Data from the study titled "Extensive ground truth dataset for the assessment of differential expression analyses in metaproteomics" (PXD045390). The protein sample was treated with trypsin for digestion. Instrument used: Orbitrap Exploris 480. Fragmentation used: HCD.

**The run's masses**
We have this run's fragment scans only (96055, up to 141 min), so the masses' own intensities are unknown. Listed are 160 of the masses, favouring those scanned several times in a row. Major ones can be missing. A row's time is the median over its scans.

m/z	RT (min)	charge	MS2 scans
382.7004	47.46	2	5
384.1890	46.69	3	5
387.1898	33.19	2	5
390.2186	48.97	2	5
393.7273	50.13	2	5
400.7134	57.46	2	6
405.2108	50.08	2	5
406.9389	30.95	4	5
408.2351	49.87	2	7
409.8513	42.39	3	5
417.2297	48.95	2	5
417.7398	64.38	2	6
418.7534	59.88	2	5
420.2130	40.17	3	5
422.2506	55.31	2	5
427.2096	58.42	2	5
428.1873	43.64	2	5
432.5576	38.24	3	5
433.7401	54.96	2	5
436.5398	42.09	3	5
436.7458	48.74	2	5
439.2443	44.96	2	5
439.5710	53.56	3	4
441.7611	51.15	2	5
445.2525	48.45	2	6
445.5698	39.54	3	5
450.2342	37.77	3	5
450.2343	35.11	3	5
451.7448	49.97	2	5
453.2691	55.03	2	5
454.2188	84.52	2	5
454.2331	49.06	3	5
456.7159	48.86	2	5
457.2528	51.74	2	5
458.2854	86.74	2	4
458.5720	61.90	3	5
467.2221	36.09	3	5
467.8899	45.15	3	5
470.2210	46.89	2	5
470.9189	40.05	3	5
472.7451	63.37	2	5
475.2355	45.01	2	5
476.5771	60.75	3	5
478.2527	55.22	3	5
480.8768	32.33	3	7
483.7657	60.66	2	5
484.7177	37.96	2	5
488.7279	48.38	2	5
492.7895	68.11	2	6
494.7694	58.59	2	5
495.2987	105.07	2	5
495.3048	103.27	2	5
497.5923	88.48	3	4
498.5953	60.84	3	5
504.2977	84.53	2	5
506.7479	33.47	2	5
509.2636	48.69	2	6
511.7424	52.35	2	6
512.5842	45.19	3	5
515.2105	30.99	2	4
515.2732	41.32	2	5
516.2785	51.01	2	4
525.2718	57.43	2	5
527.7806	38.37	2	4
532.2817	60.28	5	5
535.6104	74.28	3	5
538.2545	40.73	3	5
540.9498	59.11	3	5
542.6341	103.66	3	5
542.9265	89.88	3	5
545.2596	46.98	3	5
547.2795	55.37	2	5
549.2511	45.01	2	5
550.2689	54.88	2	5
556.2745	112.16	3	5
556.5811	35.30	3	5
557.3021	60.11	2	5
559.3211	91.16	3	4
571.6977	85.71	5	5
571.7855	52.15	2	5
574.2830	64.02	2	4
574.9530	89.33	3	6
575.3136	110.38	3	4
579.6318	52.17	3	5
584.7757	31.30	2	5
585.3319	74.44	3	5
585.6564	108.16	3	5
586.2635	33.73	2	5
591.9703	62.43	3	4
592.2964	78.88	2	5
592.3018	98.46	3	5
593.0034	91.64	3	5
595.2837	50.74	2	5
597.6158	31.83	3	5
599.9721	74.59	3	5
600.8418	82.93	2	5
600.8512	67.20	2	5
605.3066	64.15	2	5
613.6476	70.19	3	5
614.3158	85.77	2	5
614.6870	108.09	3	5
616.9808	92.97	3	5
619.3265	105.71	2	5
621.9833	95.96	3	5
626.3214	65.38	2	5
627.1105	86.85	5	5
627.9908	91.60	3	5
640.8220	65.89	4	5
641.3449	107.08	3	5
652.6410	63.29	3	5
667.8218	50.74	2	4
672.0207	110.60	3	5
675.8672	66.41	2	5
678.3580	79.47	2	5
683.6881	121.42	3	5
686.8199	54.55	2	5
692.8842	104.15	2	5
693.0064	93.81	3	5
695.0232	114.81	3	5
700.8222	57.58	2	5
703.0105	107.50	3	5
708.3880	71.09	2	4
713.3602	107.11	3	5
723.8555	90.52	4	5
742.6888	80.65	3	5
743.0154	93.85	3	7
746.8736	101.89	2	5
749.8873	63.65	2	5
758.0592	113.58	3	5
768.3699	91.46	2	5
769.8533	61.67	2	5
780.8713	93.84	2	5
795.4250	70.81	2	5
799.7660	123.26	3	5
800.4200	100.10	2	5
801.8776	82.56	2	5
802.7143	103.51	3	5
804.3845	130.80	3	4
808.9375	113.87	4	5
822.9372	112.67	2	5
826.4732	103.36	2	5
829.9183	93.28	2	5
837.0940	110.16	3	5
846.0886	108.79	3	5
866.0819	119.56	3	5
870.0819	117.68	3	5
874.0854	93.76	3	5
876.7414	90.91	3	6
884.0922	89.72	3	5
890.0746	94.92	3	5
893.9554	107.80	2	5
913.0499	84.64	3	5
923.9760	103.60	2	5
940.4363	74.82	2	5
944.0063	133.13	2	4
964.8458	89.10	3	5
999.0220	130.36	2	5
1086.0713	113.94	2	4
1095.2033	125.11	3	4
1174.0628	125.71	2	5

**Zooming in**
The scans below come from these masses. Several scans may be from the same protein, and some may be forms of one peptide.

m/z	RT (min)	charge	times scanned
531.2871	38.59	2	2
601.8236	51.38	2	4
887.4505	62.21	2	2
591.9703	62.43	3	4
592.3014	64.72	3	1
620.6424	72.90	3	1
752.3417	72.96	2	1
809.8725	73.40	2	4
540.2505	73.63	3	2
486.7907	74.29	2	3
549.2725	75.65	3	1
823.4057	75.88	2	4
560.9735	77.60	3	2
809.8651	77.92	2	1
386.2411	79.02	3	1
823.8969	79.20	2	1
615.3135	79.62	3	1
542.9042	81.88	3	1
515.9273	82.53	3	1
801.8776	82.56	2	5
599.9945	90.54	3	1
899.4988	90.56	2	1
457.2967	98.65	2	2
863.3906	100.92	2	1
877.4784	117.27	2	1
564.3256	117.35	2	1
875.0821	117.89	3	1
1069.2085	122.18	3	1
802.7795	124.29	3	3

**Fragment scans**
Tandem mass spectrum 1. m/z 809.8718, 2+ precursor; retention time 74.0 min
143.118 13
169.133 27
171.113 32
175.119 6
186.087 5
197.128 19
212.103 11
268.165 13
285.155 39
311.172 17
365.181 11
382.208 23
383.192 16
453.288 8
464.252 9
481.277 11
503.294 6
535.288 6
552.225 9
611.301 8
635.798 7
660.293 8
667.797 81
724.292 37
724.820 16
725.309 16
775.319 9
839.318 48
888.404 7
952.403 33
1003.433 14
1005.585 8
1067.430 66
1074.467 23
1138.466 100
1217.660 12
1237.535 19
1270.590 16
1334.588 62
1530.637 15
Fragment matches: y1 +R 175.119; y6 724.292; y7 +D 839.318; y8 +L 952.403; y9 +D 1067.430; y10 +A 1138.466; y11 +V 1237.535; y12 +P 1334.588; y12^2+ 667.797; y13^2+ +N 724.820; b2 +VA 171.113; b3 +N 285.155; b4 +P 382.208; b5 +V 481.277; y6-64 660.293; y7-64 775.319; y8-64 888.404; y9-64 1003.433; y10-64 1074.467; y12-64 1270.590; y12-64^2+ 635.798; b4-17 365.181; b5-17 464.252; b6-17 535.288; a2 143.118; int PV-28 169.133; int AN 186.087; int PV 197.128; int NP 212.103; int PVA 268.165; int NPV 311.172; int PVAD 383.192; int PVADLD 611.301
Candidate peptides: {"VANPVADLDGDEM[+15.9949]TR": "very high"}

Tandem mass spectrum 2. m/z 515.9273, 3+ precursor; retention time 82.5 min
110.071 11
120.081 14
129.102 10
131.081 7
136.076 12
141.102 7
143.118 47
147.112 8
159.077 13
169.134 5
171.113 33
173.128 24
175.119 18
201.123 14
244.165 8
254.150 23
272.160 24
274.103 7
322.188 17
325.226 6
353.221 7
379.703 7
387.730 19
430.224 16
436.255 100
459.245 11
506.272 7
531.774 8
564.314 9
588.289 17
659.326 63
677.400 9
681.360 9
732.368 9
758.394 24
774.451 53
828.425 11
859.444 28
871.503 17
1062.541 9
Fragment matches: y1 +R 175.119; y5 681.360; y6 +F 828.425; y8 +PH 1062.541; y8^2+ 531.774; a2 171.113; Imm-H 110.071; Imm-F 120.081; Imm-Y 136.076
Candidate peptides: {"PTDGLPHFTYLER": "moderate"}

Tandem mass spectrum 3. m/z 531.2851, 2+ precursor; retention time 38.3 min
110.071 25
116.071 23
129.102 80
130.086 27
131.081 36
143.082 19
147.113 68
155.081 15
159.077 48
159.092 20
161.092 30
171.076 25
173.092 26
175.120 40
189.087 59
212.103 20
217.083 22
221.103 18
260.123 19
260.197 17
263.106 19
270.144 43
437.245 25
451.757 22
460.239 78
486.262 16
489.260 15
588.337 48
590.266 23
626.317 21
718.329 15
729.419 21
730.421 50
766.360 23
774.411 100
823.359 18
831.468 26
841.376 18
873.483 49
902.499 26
Fragment matches: -
Candidate peptides: no reliable match

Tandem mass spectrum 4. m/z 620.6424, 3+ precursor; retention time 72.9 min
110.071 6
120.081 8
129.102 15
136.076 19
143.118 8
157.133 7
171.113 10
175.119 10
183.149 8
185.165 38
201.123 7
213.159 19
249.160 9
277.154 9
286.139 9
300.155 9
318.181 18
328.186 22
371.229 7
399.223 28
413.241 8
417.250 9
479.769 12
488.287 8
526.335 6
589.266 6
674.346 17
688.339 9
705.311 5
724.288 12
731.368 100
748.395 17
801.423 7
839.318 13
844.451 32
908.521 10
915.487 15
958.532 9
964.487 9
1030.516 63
Compared with scan 1, this peptide measures about 241.18 Da heavier. Recurring here: scan 1's y1, y6 and y7. Moved by the same mass: scan 1's b3 to 526.335 (b5 here).
Fragment matches: y1 +R 175.119; y6 724.288; y7 +D 839.318; b5 526.335; b9 908.521
Candidate peptides: {"IKVANPVADLDGDEM[+15.9949]TR": "high"}

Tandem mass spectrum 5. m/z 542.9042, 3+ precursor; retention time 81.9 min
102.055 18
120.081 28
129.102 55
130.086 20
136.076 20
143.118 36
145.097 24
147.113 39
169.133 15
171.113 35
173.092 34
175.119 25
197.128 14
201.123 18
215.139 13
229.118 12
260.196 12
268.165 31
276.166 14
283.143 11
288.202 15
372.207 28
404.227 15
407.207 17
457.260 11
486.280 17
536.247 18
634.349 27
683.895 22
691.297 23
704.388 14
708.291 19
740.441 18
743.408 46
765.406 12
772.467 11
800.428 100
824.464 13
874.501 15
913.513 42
Fragment matches: y1 +R 175.119; y2 +T 276.166; y3 +M 407.207; y4 +E 536.247; y6 +GD 708.291; b2 +VA 171.113; b7 691.297; a2 143.118; Imm-E 102.055
Candidate peptides: {"VANPVADLDGDEMTR with an aluminium ion in place of three protons (+23.958 Da) (unlocalised)": "high"}

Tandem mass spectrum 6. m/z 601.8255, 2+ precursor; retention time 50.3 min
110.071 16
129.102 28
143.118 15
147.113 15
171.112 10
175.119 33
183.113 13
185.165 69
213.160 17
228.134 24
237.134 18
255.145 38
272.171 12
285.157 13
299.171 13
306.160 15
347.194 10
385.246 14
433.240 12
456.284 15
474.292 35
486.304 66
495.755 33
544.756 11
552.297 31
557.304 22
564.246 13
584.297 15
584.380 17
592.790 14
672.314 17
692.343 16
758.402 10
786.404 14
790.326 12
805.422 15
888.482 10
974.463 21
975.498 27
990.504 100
Fragment matches: y1 +K 147.113; y4 +AQS 433.240; y9 888.482; y10 +S 975.498; b2 +LN 228.134; y1-18 129.102
Candidate peptides: {"LNSGDALVAQSK": "moderate"}

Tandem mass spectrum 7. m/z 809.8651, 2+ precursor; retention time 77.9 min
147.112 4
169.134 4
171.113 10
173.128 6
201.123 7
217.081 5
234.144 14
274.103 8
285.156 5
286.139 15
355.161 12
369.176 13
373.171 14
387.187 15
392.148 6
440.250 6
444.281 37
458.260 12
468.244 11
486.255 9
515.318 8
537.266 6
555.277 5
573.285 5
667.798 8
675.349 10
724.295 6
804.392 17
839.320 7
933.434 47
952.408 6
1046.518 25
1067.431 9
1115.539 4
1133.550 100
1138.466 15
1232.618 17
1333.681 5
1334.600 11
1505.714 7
Same precursor as scan 1, but 4 min later. The peaks in common include scan 1's b3, y6, y7, y8, y9, y10, y12 and y12^2+.
Fragment matches: y6 724.295; y7 +D 839.320; y8 +L 952.408; y9 +D 1067.431; y10 +A 1138.466; y12 +PV 1334.600; y12^2+ 667.798; b2 +VA 171.113; b3 +N 285.156
Candidate peptides: {"VANPVADLDGDEM[+15.9949]TR": "high"}
Another precursor seems to contribute: IGDTVSIEEC[+57.0215]APISK, 2+, precursor 809.90. Ions: y1 147.112; y2 234.144; b3 286.139; b4 387.187; y4 444.281; b5 486.255; y5 515.318; b6 573.285; y6 675.349; y7 804.392; y8 933.434; y9 1046.518; y10 1133.550; y11 1232.618; y14 1505.714

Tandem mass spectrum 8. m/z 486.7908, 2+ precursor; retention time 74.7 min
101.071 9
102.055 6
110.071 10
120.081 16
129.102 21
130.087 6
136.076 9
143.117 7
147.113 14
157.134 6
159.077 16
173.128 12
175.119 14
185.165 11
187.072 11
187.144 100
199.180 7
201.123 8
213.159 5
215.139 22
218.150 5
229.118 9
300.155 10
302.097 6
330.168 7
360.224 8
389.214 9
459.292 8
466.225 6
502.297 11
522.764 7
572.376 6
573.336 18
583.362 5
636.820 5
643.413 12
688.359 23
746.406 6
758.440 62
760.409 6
Fragment matches: y1 +K 147.113; y2 +A 218.150; y4 +AA 360.224; y5 +V 459.292; y6 +L 572.376; y7 +A 643.413; y8 +D 758.440; b2 +TL 215.139; b3 +D 330.168; y1-18 129.102; y1-17 130.087; y2-17 201.123; a2 187.144; int DA-28 159.077; int LV-28 185.165; int DA 187.072; int LV 213.159; int LD 229.118; int LDA 300.155
Candidate peptides: {"TLDALVAAAK": "very high"}

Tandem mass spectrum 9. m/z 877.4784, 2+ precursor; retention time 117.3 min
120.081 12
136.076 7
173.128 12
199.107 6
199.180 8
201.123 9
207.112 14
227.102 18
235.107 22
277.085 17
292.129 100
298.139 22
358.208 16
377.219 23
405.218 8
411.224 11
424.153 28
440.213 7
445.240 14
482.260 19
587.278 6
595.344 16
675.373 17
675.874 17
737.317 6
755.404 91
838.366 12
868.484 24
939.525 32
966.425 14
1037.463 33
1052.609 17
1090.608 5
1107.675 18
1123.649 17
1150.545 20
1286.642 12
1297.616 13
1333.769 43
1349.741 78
Fragment matches: y3 +PNK 358.208; y4 +S 445.240; y7 +PNV 755.404; y8 +I 868.484; y9 +A 939.525; y10 +L 1052.609; y11 +A 1123.649; y13 +PE 1349.741; y13^2+ 675.373; b2 +SF 235.107; b3 +G 292.129; a2 207.112; int PE-28 199.107; int PE 227.102; int PEA 298.139; int LPEA 411.224; int PEALA 482.260; int PEALAI 595.344; Imm-F 120.081; y13^2+ M+1 675.874
Candidate peptides: {"SFGLPEALAIPNVSPNK": "very high"}
Another precursor seems to contribute: SIADAFLAQTFDENGR, 2+, precursor 877.92. Ions: b2 201.123; y6 737.317; y7 838.366; y8 966.425; y9 1037.463; y10 1150.545; y11 1297.616

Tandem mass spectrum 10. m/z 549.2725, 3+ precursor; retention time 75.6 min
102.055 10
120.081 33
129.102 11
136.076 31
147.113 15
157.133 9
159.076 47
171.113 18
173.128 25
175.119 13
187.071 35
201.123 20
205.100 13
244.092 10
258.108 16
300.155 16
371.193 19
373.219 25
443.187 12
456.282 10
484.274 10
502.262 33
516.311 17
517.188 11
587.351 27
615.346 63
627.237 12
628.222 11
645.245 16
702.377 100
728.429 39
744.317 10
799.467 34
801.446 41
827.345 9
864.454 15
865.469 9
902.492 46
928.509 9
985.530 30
Fragment matches: y1 +K 147.113; y5 516.311; y6 +A 587.351; y7 +D 702.377; y8 +V 801.446; y9 +T 902.492; b2 +DA 187.071; b5 +TND 517.188; b6 +Q 645.245; b7 +V 744.317; y1-18 129.102; b6-18 627.237; b6-17 628.222; b8-18 827.345; a2 159.076; int VT-28 173.128; int VT 201.123; int DQ 244.092; int DAA 258.108
Candidate peptides: {"DATNDQVTVDAANAIK": "very high"}
Another precursor seems to contribute: LGEALLEPTR, 2+, precursor 549.81. Ions: b2 171.113; y1 175.119; b3 300.155; b4 371.193; y3 373.219; b5 484.274; y4 502.262; y5 615.346; y6 728.429; y7 799.467; y8 928.509; y9 985.530

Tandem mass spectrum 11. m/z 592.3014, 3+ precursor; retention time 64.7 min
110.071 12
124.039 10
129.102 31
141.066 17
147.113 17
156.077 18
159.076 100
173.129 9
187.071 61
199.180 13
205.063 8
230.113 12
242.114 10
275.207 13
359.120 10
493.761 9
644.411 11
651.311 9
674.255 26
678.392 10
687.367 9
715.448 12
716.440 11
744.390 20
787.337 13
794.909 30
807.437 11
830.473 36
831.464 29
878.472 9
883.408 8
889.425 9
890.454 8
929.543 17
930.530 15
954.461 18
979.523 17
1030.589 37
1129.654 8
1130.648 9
Fragment matches: y1 +K 147.113; y2 +K 275.207; y6 644.411; y7 +A 715.448; y8 +D 830.473; y9 +V 929.543; y10 +T 1030.589; y11 +V 1129.654; y14^2+ +N[+0.9840]DQ 744.390; y15^2+ +T 794.909; b2 +DA 187.071; y1-18 129.102; a2 159.076; int N[+0.9840]DQ 359.120
Candidate peptides: {"DATN[+0.9840]DQVTVDAANAIKK": "low", "DATNDQ[+0.9840]VTVDAANAIKK": "low"}
The site of the modification is ambiguous.

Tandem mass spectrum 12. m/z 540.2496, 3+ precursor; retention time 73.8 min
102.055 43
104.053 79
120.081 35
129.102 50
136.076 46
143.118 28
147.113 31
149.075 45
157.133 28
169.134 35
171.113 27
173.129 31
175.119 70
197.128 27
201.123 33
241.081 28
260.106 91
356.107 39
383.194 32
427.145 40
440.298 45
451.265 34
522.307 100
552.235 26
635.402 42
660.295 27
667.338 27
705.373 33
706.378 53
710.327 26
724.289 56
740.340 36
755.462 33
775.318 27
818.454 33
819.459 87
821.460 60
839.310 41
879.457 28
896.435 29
The same neutral mass as scan 1, in a different charge state and at about the same time. Shared peaks include that scan's b2, y1, y6 and y7.
Fragment matches: y1 +R 175.119; y4 +EM[+15.9949]T 552.235; y6 +GD 724.289; y7 +D 839.310; b2 +VA 171.113; b7 667.338; y6-64 660.295; y7-64 775.318; a2 143.118; Imm-E 102.055; Imm-M 104.053
Candidate peptides: {"VANPVADLDGDEM[+15.9949]TR": "high"}

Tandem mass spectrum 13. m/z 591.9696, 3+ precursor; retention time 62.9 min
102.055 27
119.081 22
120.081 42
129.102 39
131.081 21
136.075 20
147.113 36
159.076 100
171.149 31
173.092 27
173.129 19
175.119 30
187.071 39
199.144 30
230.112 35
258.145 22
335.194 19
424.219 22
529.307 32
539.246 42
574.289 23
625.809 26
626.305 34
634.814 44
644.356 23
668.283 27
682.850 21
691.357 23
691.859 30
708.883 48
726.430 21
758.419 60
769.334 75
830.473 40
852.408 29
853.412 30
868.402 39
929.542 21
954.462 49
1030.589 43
Relative to scan 10, the neutral mass is about 128.09 Da heavier. Recurring here: scan 10's b2 and y1. Moved by the same mass: scan 10's y7 to 830.473 (y8 here), y8 to 929.542 (y9 here), y9 to 1030.589 (y10 here).
Fragment matches: y1 +K 147.113; y8 830.473; y9 +V 929.542; y10 +T 1030.589; b2 +DA 187.071; y1-18 129.102; a2 159.076
Candidate peptides: {"DATNDQVTVDAANAIKK": "high"}

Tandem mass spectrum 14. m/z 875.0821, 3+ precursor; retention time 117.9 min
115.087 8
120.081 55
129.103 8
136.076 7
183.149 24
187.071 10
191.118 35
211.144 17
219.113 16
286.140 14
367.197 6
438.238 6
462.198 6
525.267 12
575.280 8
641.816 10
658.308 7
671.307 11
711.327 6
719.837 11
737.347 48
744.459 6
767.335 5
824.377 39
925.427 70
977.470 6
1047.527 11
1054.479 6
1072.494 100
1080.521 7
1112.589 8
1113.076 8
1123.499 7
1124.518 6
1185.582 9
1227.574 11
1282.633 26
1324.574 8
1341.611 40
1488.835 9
Fragment matches: y3 +GYK 367.197; y4 +A 438.238; y5 +S 525.267; y7 +PD 737.347; y8 +S 824.377; y9 +T 925.427; y10 +F 1072.494; y11 +L 1185.582; y12 +P 1282.633; y12^2+ 641.816; b2 +AF 219.113; b5 +GGE 462.198; b6 +L 575.280; b11 1227.574; b12 +N 1341.611; b12^2+ 671.307; b13^2+ +P 719.837; y1-18 129.103; y10-18 1054.479; b12-17 1324.574; b13-17^2+ 711.327; a2 191.118; int PL-28 183.149; int GE 187.071; int PL 211.144; int TSP 286.140; Imm-F 120.081; Imm-Y 136.076
Candidate peptides: {"AFGGELFDKDFNPLFTSPDSAGYK": "very high"}

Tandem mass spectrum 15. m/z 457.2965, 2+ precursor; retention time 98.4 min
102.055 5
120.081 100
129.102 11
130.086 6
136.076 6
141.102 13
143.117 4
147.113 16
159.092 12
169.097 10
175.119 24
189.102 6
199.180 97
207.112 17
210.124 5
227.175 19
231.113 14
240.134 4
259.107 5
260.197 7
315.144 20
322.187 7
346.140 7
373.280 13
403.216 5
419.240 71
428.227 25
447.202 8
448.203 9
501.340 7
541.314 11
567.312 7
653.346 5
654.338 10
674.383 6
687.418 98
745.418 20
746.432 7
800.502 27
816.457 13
Fragment matches: y1 +K 147.113; y2 +I 260.197; y3 +L 373.280; y4 +Q 501.340; y5 +W 687.418; y6 +I 800.502; b2 +II 227.175; b4 +WQ 541.314; y1-18 129.102; y1-17 130.086; a2 199.180; int WQ 315.144; int IWQ 428.227; Imm-W 159.092
Candidate peptides: {"IIWQLIK": "very high"}

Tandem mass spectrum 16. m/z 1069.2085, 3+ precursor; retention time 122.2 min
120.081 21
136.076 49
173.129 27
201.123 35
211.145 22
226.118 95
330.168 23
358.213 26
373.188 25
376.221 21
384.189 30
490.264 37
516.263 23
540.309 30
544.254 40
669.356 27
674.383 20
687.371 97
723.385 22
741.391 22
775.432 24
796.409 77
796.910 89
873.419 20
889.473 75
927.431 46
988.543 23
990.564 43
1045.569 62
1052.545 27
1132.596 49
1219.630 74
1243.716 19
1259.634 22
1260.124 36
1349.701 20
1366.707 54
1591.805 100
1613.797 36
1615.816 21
Fragment matches: y4 376.221; y5 +N 490.264; y7 +AI 674.383; y8 +T 775.432; y9 +N 889.473; y10 +V 988.543; y11 +G 1045.569; y12 +S 1132.596; y13 +S 1219.630; y14 +F 1366.707; y16 +PQ 1591.805; y16^2+ 796.409; y24^2+ 1259.634; b2 +TV 201.123; b3 +E 330.168; b5 +PL 540.309; b6 +F 687.371; b14 1613.797; y4-18 358.213; b6-18 669.356; b10-18 1052.545; a2 173.129; int PL 211.145; int PQ 226.118; int FPQ 373.188; int PQGT 384.189; int PPWY 544.254; Imm-F 120.081; Imm-Y 136.076; y16^2+ M+1 796.910
Candidate peptides: {"TVEPLFPQGTPPWYPQFSSGVNTAINSAAK with an M+1 precursor": "very high"}

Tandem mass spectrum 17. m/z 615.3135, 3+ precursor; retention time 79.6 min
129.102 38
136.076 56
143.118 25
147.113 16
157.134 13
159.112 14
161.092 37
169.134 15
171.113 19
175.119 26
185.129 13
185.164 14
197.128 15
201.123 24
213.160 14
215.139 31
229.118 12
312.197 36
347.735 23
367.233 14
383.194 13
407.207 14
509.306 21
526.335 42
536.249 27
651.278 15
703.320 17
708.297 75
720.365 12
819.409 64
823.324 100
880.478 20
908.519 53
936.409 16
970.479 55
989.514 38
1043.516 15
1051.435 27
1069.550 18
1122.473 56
Relative to scan 4, this peptide measures about 15.99 Da lighter. Shared peaks include scan 4's b5, b9 and y1. Moved by the same mass: scan 4's y6 to 708.297, y7 to 823.324.
Fragment matches: y1 +R 175.119; y3 +MT 407.207; y4 +E 536.249; y5 +D 651.278; y6 +G 708.297; y7 +D 823.324; y8 +L 936.409; y9 +D 1051.435; y10 +A 1122.473; b5 526.335; b6^2+ +P 312.197; b9 +VAD 908.519; b5-17 509.306; int VA-28 143.118; int PV-28 169.134; int VA 171.113; int PV 197.128; int DL-28 201.123; int DL 229.118; int PVAD 383.194
Candidate peptides: {"IKVANPVADLDGDEMTR": "very high"}

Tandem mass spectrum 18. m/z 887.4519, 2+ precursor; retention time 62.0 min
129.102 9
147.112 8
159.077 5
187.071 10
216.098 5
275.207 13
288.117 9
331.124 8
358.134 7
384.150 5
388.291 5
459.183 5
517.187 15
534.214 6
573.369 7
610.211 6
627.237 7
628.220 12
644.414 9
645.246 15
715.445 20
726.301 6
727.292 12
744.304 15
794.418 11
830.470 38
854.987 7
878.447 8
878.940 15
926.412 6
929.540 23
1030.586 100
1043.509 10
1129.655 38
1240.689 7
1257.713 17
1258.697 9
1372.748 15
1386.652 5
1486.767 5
The same neutral mass as scan 13, in a different charge state. Recurring here: that scan's b2, y1, y8, y9 and y10.
Fragment matches: y1 +K 147.112; y2 +K 275.207; y3 +I 388.291; y5 +NA 573.369; y7 +AA 715.445; y8 +D 830.470; y9 +V 929.540; y10 +T 1030.586; y11 +V 1129.655; y12 +Q 1257.713; y13 +D 1372.748; y15^2+ +TN 794.418; b2 +DA 187.071; b3 +T 288.117; b5 +ND 517.187; b6 +Q 645.246; y1-18 129.102; y12-17 1240.689; b4-18 384.150; b6-18 627.237; b6-17 628.220; b7-18 726.301; b7-17 727.292; b9-18 926.412; a2 159.077; parent-18^2+ 878.447; parent-17^2+ 878.940; int TN 216.098; int TND 331.124; int NDQ 358.134; int TNDQ 459.183
Candidate peptides: {"DATNDQVTVDAANAIKK": "very high"}

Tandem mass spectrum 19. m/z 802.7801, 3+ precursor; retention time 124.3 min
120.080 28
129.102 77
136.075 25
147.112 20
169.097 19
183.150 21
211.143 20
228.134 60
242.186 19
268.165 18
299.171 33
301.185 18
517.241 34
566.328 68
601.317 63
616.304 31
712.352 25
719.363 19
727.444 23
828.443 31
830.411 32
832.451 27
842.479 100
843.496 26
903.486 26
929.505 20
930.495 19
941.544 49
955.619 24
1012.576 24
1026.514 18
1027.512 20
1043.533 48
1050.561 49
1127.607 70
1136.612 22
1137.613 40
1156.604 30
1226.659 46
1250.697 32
Fragment matches: -
Candidate peptides: not identified

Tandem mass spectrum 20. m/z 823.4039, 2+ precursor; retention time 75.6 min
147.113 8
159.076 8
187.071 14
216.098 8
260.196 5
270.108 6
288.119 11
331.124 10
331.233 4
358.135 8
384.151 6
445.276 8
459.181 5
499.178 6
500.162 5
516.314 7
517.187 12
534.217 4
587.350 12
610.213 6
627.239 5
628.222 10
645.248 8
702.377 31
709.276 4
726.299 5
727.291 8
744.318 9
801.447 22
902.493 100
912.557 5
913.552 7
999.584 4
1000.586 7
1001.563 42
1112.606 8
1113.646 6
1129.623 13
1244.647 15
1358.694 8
Same neutral mass as scan 10, at another charge and at about the same time. Shared peaks include that scan's b6, b7, y1, y5, y6, y7, y8 and y9.
Fragment matches: y1 +K 147.113; y2 +I 260.196; y3 +A 331.233; y4 +N 445.276; y5 +A 516.314; y6 +A 587.350; y7 +D 702.377; y8 +V 801.447; y9 +T 902.493; y10 +V 1001.563; y11 +Q 1129.623; y12 +D 1244.647; y13 +N 1358.694; b2 +DA 187.071; b3 +T 288.119; b5 +ND 517.187; b6 +Q 645.248; b7 +V 744.318; b3-18 270.108; b4-18 384.151; b5-18 499.178; b5-17 500.162; b6-18 627.239; b6-17 628.222; b7-18 726.299; b7-17 727.291; a2 159.076; int TN 216.098; int TND 331.124; int NDQ 358.135; int TNDQ 459.181
Candidate peptides: {"DATNDQVTVDAANAIK": "very high"}

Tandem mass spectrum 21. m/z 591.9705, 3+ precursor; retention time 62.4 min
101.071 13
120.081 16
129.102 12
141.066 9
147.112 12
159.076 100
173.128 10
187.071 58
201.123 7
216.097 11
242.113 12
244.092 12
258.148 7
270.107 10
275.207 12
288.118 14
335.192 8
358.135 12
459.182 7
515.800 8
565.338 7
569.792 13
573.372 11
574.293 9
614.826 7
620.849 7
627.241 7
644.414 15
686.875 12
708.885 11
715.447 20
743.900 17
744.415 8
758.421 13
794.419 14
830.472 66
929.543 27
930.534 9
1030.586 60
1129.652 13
The same neutral mass as scan 18, in a different charge state and at about the same time. The peaks in common include that scan's y2, y5, y7, y8, y9, y10, y11 and y15^2+.
Fragment matches: y1 +K 147.112; y2 +K 275.207; y5 +NAI 573.372; y6 +A 644.414; y7 +A 715.447; y8 +D 830.472; y9 +V 929.543; y10 +T 1030.586; y10^2+ 515.800; y11 +V 1129.652; y11^2+ 565.338; y13^2+ +DQ 686.875; y14^2+ +N 743.900; y15^2+ +T 794.419; b2 +DA 187.071; b3 +T 288.118; y1-18 129.102; y12-17^2+ 620.849; b3-18 270.107; b6-18 627.241; a2 159.076; int VT-28 173.128; int VT 201.123; int TN 216.097; int DQ 244.092; int NDQ 358.135; int TNDQ 459.182; Imm-Q 101.071
Candidate peptides: {"DATNDQVTVDAANAIKK": "very high"}

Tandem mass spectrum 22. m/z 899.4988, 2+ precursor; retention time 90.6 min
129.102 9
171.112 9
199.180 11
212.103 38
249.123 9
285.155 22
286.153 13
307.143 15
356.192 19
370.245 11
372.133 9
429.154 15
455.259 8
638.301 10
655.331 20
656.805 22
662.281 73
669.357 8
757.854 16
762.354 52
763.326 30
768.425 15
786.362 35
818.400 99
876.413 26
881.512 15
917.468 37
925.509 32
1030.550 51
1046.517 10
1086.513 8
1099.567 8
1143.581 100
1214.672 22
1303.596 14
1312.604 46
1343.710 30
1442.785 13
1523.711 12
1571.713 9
Fragment matches: y8 818.400; y9 +V 917.468; y10 +L 1030.550; y12 +AI 1214.672; y13 +E 1343.710; y14 +V 1442.785; b2 +VA 171.112; b4 +GQ 356.192; b5 +V 455.259; b8 +EAI 768.425; b9 +L 881.512; int GQV 285.155
Candidate peptides: {"VAGQVEAILVPTASGETR": "high"}

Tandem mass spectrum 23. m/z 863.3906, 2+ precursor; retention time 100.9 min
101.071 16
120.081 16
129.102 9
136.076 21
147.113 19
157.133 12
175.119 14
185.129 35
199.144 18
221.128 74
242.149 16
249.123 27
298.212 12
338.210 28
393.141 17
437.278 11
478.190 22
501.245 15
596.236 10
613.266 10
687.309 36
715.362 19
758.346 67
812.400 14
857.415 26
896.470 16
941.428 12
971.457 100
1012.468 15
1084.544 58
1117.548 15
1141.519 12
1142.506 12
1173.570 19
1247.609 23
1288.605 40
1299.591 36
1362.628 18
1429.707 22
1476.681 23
Fragment matches: -
Candidate peptides: no peptide assigned
Seems to contain ions of: TFNDYINVAGEYYR, 2+, precursor 862.89. Ions: y1 175.119; b2 249.123; b4 478.190; y3 501.245; y5 687.309; y6 758.346; y7 857.415; y8 971.457; y9 1084.544; y10 1247.609; y11 1362.628; y12 1476.681

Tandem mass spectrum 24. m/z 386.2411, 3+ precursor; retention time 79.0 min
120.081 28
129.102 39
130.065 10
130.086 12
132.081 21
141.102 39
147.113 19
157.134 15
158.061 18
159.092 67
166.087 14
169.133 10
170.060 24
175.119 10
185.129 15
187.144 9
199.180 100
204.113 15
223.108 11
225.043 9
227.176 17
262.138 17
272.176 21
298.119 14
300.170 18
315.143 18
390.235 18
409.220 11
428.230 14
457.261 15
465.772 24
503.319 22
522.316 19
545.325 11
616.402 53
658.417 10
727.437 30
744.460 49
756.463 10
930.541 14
Against scan 15, the neutral mass is about 243.12 Da heavier. Shared peaks include that scan's b2 and y1. Moved by the same mass: that scan's y2 to 503.319 (y4 here), y3 to 616.402 (y5 here), y4 to 744.460 (y6 here), y5 to 930.541 (y7 here).
Fragment matches: y1 +K 147.113; y2 +D 262.138; y3 +K 390.235; y4 +I 503.319; y5 +L 616.402; y6 +Q 744.460; y7 +W 930.541; y7^2+ 465.772; y8^2+ +I 522.316; b2 +II 227.176; y1-18 129.102; y1-17 130.086; y6-17 727.437; y7-17^2+ 457.261; a2 199.180; int IW-28 272.176; int IW 300.170; int WQ 315.143; int IWQ 428.230; Imm-W 159.092
Candidate peptides: {"IIWQLIKDK": "very high"}

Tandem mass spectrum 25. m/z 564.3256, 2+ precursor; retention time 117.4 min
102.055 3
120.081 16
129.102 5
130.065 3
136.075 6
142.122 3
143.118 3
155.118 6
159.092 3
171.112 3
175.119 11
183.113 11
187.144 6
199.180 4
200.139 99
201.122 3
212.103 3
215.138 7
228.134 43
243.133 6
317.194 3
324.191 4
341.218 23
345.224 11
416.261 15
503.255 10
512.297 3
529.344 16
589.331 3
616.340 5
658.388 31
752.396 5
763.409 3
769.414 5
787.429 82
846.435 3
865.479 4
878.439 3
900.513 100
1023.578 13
Fragment matches: y1 +R 175.119; y3 +GL 345.224; y4 +A 416.261; y5 +L 529.344; y6 +E 658.388; y7 +E 787.429; y8 +L 900.513; b2 +NL 228.134; b3 +L 341.218; y7-18 769.414; b3-17 324.191; a2 200.139; int GL-28 143.118; int GL 171.112; int LE-28 215.138; int LE 243.133; Imm-E 102.055
Candidate peptides: {"NLLEELAGLR": "very high"}
Another precursor seems to contribute: M[+15.9949]PDAPTWDFIADAAR, 3+, precursor 564.93. Ions: y3 317.194; y5 503.255; y6 616.340; y7 763.409; y8 878.439

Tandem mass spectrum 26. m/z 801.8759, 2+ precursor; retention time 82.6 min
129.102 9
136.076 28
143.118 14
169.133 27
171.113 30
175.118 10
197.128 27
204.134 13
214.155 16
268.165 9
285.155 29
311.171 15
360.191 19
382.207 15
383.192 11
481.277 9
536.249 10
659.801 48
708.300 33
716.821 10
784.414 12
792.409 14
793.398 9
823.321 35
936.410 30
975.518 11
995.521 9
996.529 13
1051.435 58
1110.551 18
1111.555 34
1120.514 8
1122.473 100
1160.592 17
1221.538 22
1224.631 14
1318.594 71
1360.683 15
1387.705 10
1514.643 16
Against scan 7, the neutral mass is about 15.98 Da lighter. The peaks in common include that scan's b2 and b3. Moved by the same mass: scan 7's y6 to 708.300, y8 to 936.410, y9 to 1051.435, y10 to 1122.473, y12 to 1318.594.
Fragment matches: y1 +R 175.118; y4 +EMT 536.249; y6 +GD 708.300; y7 +D 823.321; y8 +L 936.410; y9 +D 1051.435; y10 +A 1122.473; y11 +V 1221.538; y12 +P 1318.594; y12^2+ 659.801; y13^2+ +N 716.821; b2 +VA 171.113; b3 +N 285.155; b4 +P 382.207; b5 +V 481.277; a2 143.118; int PV-28 169.133; int PV 197.128; int PVA 268.165; int NPV 311.171; int PVAD 383.192
Candidate peptides: {"VANPVADLDGDEMTR": "very high"}

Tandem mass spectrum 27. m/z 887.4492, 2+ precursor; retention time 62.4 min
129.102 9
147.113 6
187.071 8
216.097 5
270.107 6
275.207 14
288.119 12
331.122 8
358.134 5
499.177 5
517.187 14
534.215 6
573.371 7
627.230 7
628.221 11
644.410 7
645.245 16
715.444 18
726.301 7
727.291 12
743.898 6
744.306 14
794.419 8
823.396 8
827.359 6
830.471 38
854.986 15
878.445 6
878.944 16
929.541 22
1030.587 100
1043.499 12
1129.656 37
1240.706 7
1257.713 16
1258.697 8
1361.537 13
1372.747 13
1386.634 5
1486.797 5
Same neutral mass as scan 13, in a different charge state. Shared peaks include scan 13's b2, y1, y8, y9 and y10.
Fragment matches: y1 +K 147.113; y2 +K 275.207; y5 +NAI 573.371; y6 +A 644.410; y7 +A 715.444; y8 +D 830.471; y9 +V 929.541; y10 +T 1030.587; y11 +V 1129.656; y12 +Q 1257.713; y13 +D 1372.747; y14 +N 1486.797; y14^2+ 743.898; y15^2+ +T 794.419; b2 +DA 187.071; b3 +T 288.119; b5 +ND 517.187; b6 +Q 645.245; y1-18 129.102; b3-18 270.107; b5-18 499.177; b6-18 627.230; b6-17 628.221; b7-18 726.301; b7-17 727.291; b8-18 827.359; parent-18^2+ 878.445; parent-17^2+ 878.944; int TN 216.097; int TND 331.122; int NDQ 358.134
Candidate peptides: {"DATNDQVTVDAANAIKK": "very high"}

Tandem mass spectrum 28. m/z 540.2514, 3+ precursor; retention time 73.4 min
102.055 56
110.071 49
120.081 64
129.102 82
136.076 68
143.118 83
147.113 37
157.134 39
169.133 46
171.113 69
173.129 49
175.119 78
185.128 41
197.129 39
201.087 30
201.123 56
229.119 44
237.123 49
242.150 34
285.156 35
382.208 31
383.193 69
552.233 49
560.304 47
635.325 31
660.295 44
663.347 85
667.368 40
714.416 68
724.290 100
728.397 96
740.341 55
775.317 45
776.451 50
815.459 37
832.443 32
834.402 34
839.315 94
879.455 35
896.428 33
Same neutral mass as scan 1, at another charge. Recurring here: scan 1's b2, b3, b4, y1, y6 and y7.
Fragment matches: y1 +R 175.119; y6 724.290; y7 +D 839.315; b2 +VA 171.113; b3 +N 285.156; b4 +P 382.208; y6-64 660.295; y7-64 775.317; a2 143.118; int PVAD 383.193; Imm-E 102.055
Candidate peptides: {"VANPVADLDGDEM[+15.9949]TR": "high"}

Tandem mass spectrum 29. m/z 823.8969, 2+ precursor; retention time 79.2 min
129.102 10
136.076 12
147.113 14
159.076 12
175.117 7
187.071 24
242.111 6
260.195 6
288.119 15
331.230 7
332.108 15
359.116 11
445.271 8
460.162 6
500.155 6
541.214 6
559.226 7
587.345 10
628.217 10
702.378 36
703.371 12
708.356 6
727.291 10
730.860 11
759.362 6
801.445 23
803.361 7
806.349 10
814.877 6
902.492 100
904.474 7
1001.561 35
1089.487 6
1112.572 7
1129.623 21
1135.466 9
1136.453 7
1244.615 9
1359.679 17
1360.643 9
Relative to scan 10, the neutral mass is about 0.98 Da heavier. Shared peaks include scan 10's b2, y1, y6, y7, y8 and y9.
Fragment matches: y1 +K 147.113; y2 +I 260.195; y3 +A 331.230; y4 +N 445.271; y6 +AA 587.345; y7 +D 702.378; y8 +V 801.445; y9 +T 902.492; y10 +V 1001.561; y11 +Q 1129.623; y13 +N[+0.9840]D 1359.679; y14^2+ +T 730.860; b2 +DA 187.071; b3 +T 288.119; y1-18 129.102; b5-18 500.155; b6-18 628.217; b7-18 727.291; a2 159.076; parent-18^2+ 814.877; int TN[+0.9840]D 332.108
Candidate peptides: {"DATN[+0.9840]DQVTVDAANAIK": "very high"}

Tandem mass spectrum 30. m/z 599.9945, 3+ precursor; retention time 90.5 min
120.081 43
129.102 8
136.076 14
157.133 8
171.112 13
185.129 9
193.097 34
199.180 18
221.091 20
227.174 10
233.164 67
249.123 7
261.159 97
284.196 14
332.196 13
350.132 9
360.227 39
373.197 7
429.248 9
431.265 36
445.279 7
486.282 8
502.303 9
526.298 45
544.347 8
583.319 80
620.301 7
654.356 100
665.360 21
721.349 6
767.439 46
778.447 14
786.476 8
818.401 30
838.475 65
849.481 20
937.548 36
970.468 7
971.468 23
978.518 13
Fragment matches: y6 620.301; y7 +T 721.349; y8 +P 818.401; b2 +VA 171.112
Candidate peptides: {"VAGQVEAILVPTASGETR": "low"}
Another precursor seems to contribute: FLVAIAGPPGAGK, 2+, precursor 599.35. Ions: b2 261.159; b3 360.227; y5 429.248; b4 431.265; y6 526.298; b5 544.347; y7 583.319; y8 654.356; y9 767.439; y10 838.475; y11 937.548

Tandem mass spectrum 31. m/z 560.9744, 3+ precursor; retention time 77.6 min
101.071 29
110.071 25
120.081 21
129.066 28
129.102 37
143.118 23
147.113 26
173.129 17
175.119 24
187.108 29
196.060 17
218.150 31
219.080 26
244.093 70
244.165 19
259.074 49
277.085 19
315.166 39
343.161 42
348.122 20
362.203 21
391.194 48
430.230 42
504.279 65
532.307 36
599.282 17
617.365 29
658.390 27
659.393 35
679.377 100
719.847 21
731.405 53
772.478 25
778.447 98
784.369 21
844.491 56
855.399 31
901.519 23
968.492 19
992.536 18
Fragment matches: y1 +R 175.119; y6 784.369; y7 +A 855.399; y8 +L 968.492; a1 101.071; Imm-H 110.071
Candidate peptides: {"QSGITLLLATNQEHR": "high"}
Another precursor seems to contribute: GADVVFGLSQK, 2+, precursor 560.80. Ions: b2 129.066; y1 147.113; b3 244.093; b4 343.161; y3 362.203; y5 532.307; y6 679.377; y7 778.447; y9 992.536

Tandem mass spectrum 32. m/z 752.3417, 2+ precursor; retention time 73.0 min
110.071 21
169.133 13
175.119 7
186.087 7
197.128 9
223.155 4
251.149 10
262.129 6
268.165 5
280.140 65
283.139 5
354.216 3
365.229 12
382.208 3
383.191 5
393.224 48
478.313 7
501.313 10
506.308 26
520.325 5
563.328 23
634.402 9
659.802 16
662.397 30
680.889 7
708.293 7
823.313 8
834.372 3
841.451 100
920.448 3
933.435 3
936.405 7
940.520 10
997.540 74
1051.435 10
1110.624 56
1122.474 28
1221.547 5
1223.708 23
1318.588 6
Against scan 26, the neutral mass is about 99.07 Da lighter. Shared peaks include scan 26's y6, y7, y8, y9, y10, y11, y12 and y12^2+. Shifted by that mass: scan 26's b3 to 186.087 (b2 here), b4 to 283.139 (b3 here), b5 to 382.208 (b4 here).
Fragment matches: y1 +R 175.119; y6 708.293; y7 +D 823.313; y8 +L 936.405; y9 +D 1051.435; y10 +A 1122.474; y11 +V 1221.547; y12 +P 1318.588; y12^2+ 659.802; b2 +AN 186.087; b3 +P 283.139; b4 +V 382.208; a4 354.216
Candidate peptides: {"ANPVADLDGDEMTR": "very high"}

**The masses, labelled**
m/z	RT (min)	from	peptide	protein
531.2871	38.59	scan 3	unknown	-
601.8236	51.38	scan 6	LNSGDALVAQSK (uncertain)	Substrate binding component of ABC transporter (Q1M4K6), if the peptide is right
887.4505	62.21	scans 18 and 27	DATNDQVTVDAANAIKK	icd
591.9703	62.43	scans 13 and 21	DATNDQVTVDAANAIKK	icd
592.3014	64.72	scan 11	DATN[+0.9840]DQVTVDAANAIKK (site uncertain)	icd
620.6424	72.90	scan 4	IKVANPVADLDGDEM[+15.9949]TR	icd
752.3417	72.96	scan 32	ANPVADLDGDEMTR	icd
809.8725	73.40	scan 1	VANPVADLDGDEM[+15.9949]TR	icd
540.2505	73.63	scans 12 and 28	VANPVADLDGDEM[+15.9949]TR	icd
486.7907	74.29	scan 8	TLDALVAAAK	Substrate binding component of ABC transporter (Q1M4K6)
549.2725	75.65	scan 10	DATNDQVTVDAANAIK	icd
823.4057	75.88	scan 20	DATNDQVTVDAANAIK	icd
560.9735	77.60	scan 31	QSGITLLLATNQEHR	Haloacid dehydrogenase hydrolase (Q1MMQ4)
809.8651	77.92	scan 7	VANPVADLDGDEM[+15.9949]TR	icd
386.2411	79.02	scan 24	IIWQLIKDK	icd
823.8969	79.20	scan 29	DATN[+0.9840]DQVTVDAANAIK	icd
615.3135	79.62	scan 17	IKVANPVADLDGDEMTR	icd
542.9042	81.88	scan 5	VANPVADLDGDEMTR plus an aluminium ion in place of three protons (+23.958 Da), site not determined	icd
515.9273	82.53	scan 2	PTDGLPHFTYLER (uncertain)	Haloacid dehydrogenase hydrolase (Q1MMQ4), if the peptide is right
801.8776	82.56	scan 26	VANPVADLDGDEMTR	icd
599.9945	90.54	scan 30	VAGQVEAILVPTASGETR (uncertain)	Substrate binding component of ABC transporter (Q1M4K6), if the peptide is right
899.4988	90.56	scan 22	VAGQVEAILVPTASGETR	Substrate binding component of ABC transporter (Q1M4K6)
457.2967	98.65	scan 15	IIWQLIK	icd
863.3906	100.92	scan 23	unknown	-
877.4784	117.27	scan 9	SFGLPEALAIPNVSPNK	Substrate binding component of ABC transporter (Q1M4K6)
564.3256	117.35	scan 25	NLLEELAGLR	Haloacid dehydrogenase hydrolase (Q1MMQ4)
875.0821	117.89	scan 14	AFGGELFDKDFNPLFTSPDSAGYK	Substrate binding component of ABC transporter (Q1M4K6)
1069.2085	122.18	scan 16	TVEPLFPQGTPPWYPQFSSGVNTAINSAAK with an M+1 precursor	Substrate binding component of ABC transporter (Q1M4K6)
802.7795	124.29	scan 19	unknown	-

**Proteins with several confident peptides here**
- Scans 1, 4, 5, 7, 10, 11, 12, 13, 15, 17, 18, 20, 21, 24, 26, 27, 28, 29 and 32: 7 peptides of Isocitrate dehydrogenase [NADP] (icd, Q1MG04, Rhizobium johnstonii). These scans cover residues 4-29 and 50-66 of its 403 residues.
- Scans 8, 9, 14, 16 and 22: 5 peptides of Substrate binding component of ABC transporter (pRL120253, Q1M4K6, Rhizobium johnstonii). These scans cover residues 168-177, 209-232, 290-324 and 377-406 of its 428 residues. Scans 6 and 30 may belong here too.
- Scans 25 and 31: 2 peptides of Haloacid dehydrogenase hydrolase (RL0258, Q1MMQ4, Rhizobium johnstonii). These scans cover residues 91-115 of its 203 residues. Scan 2 may belong here too.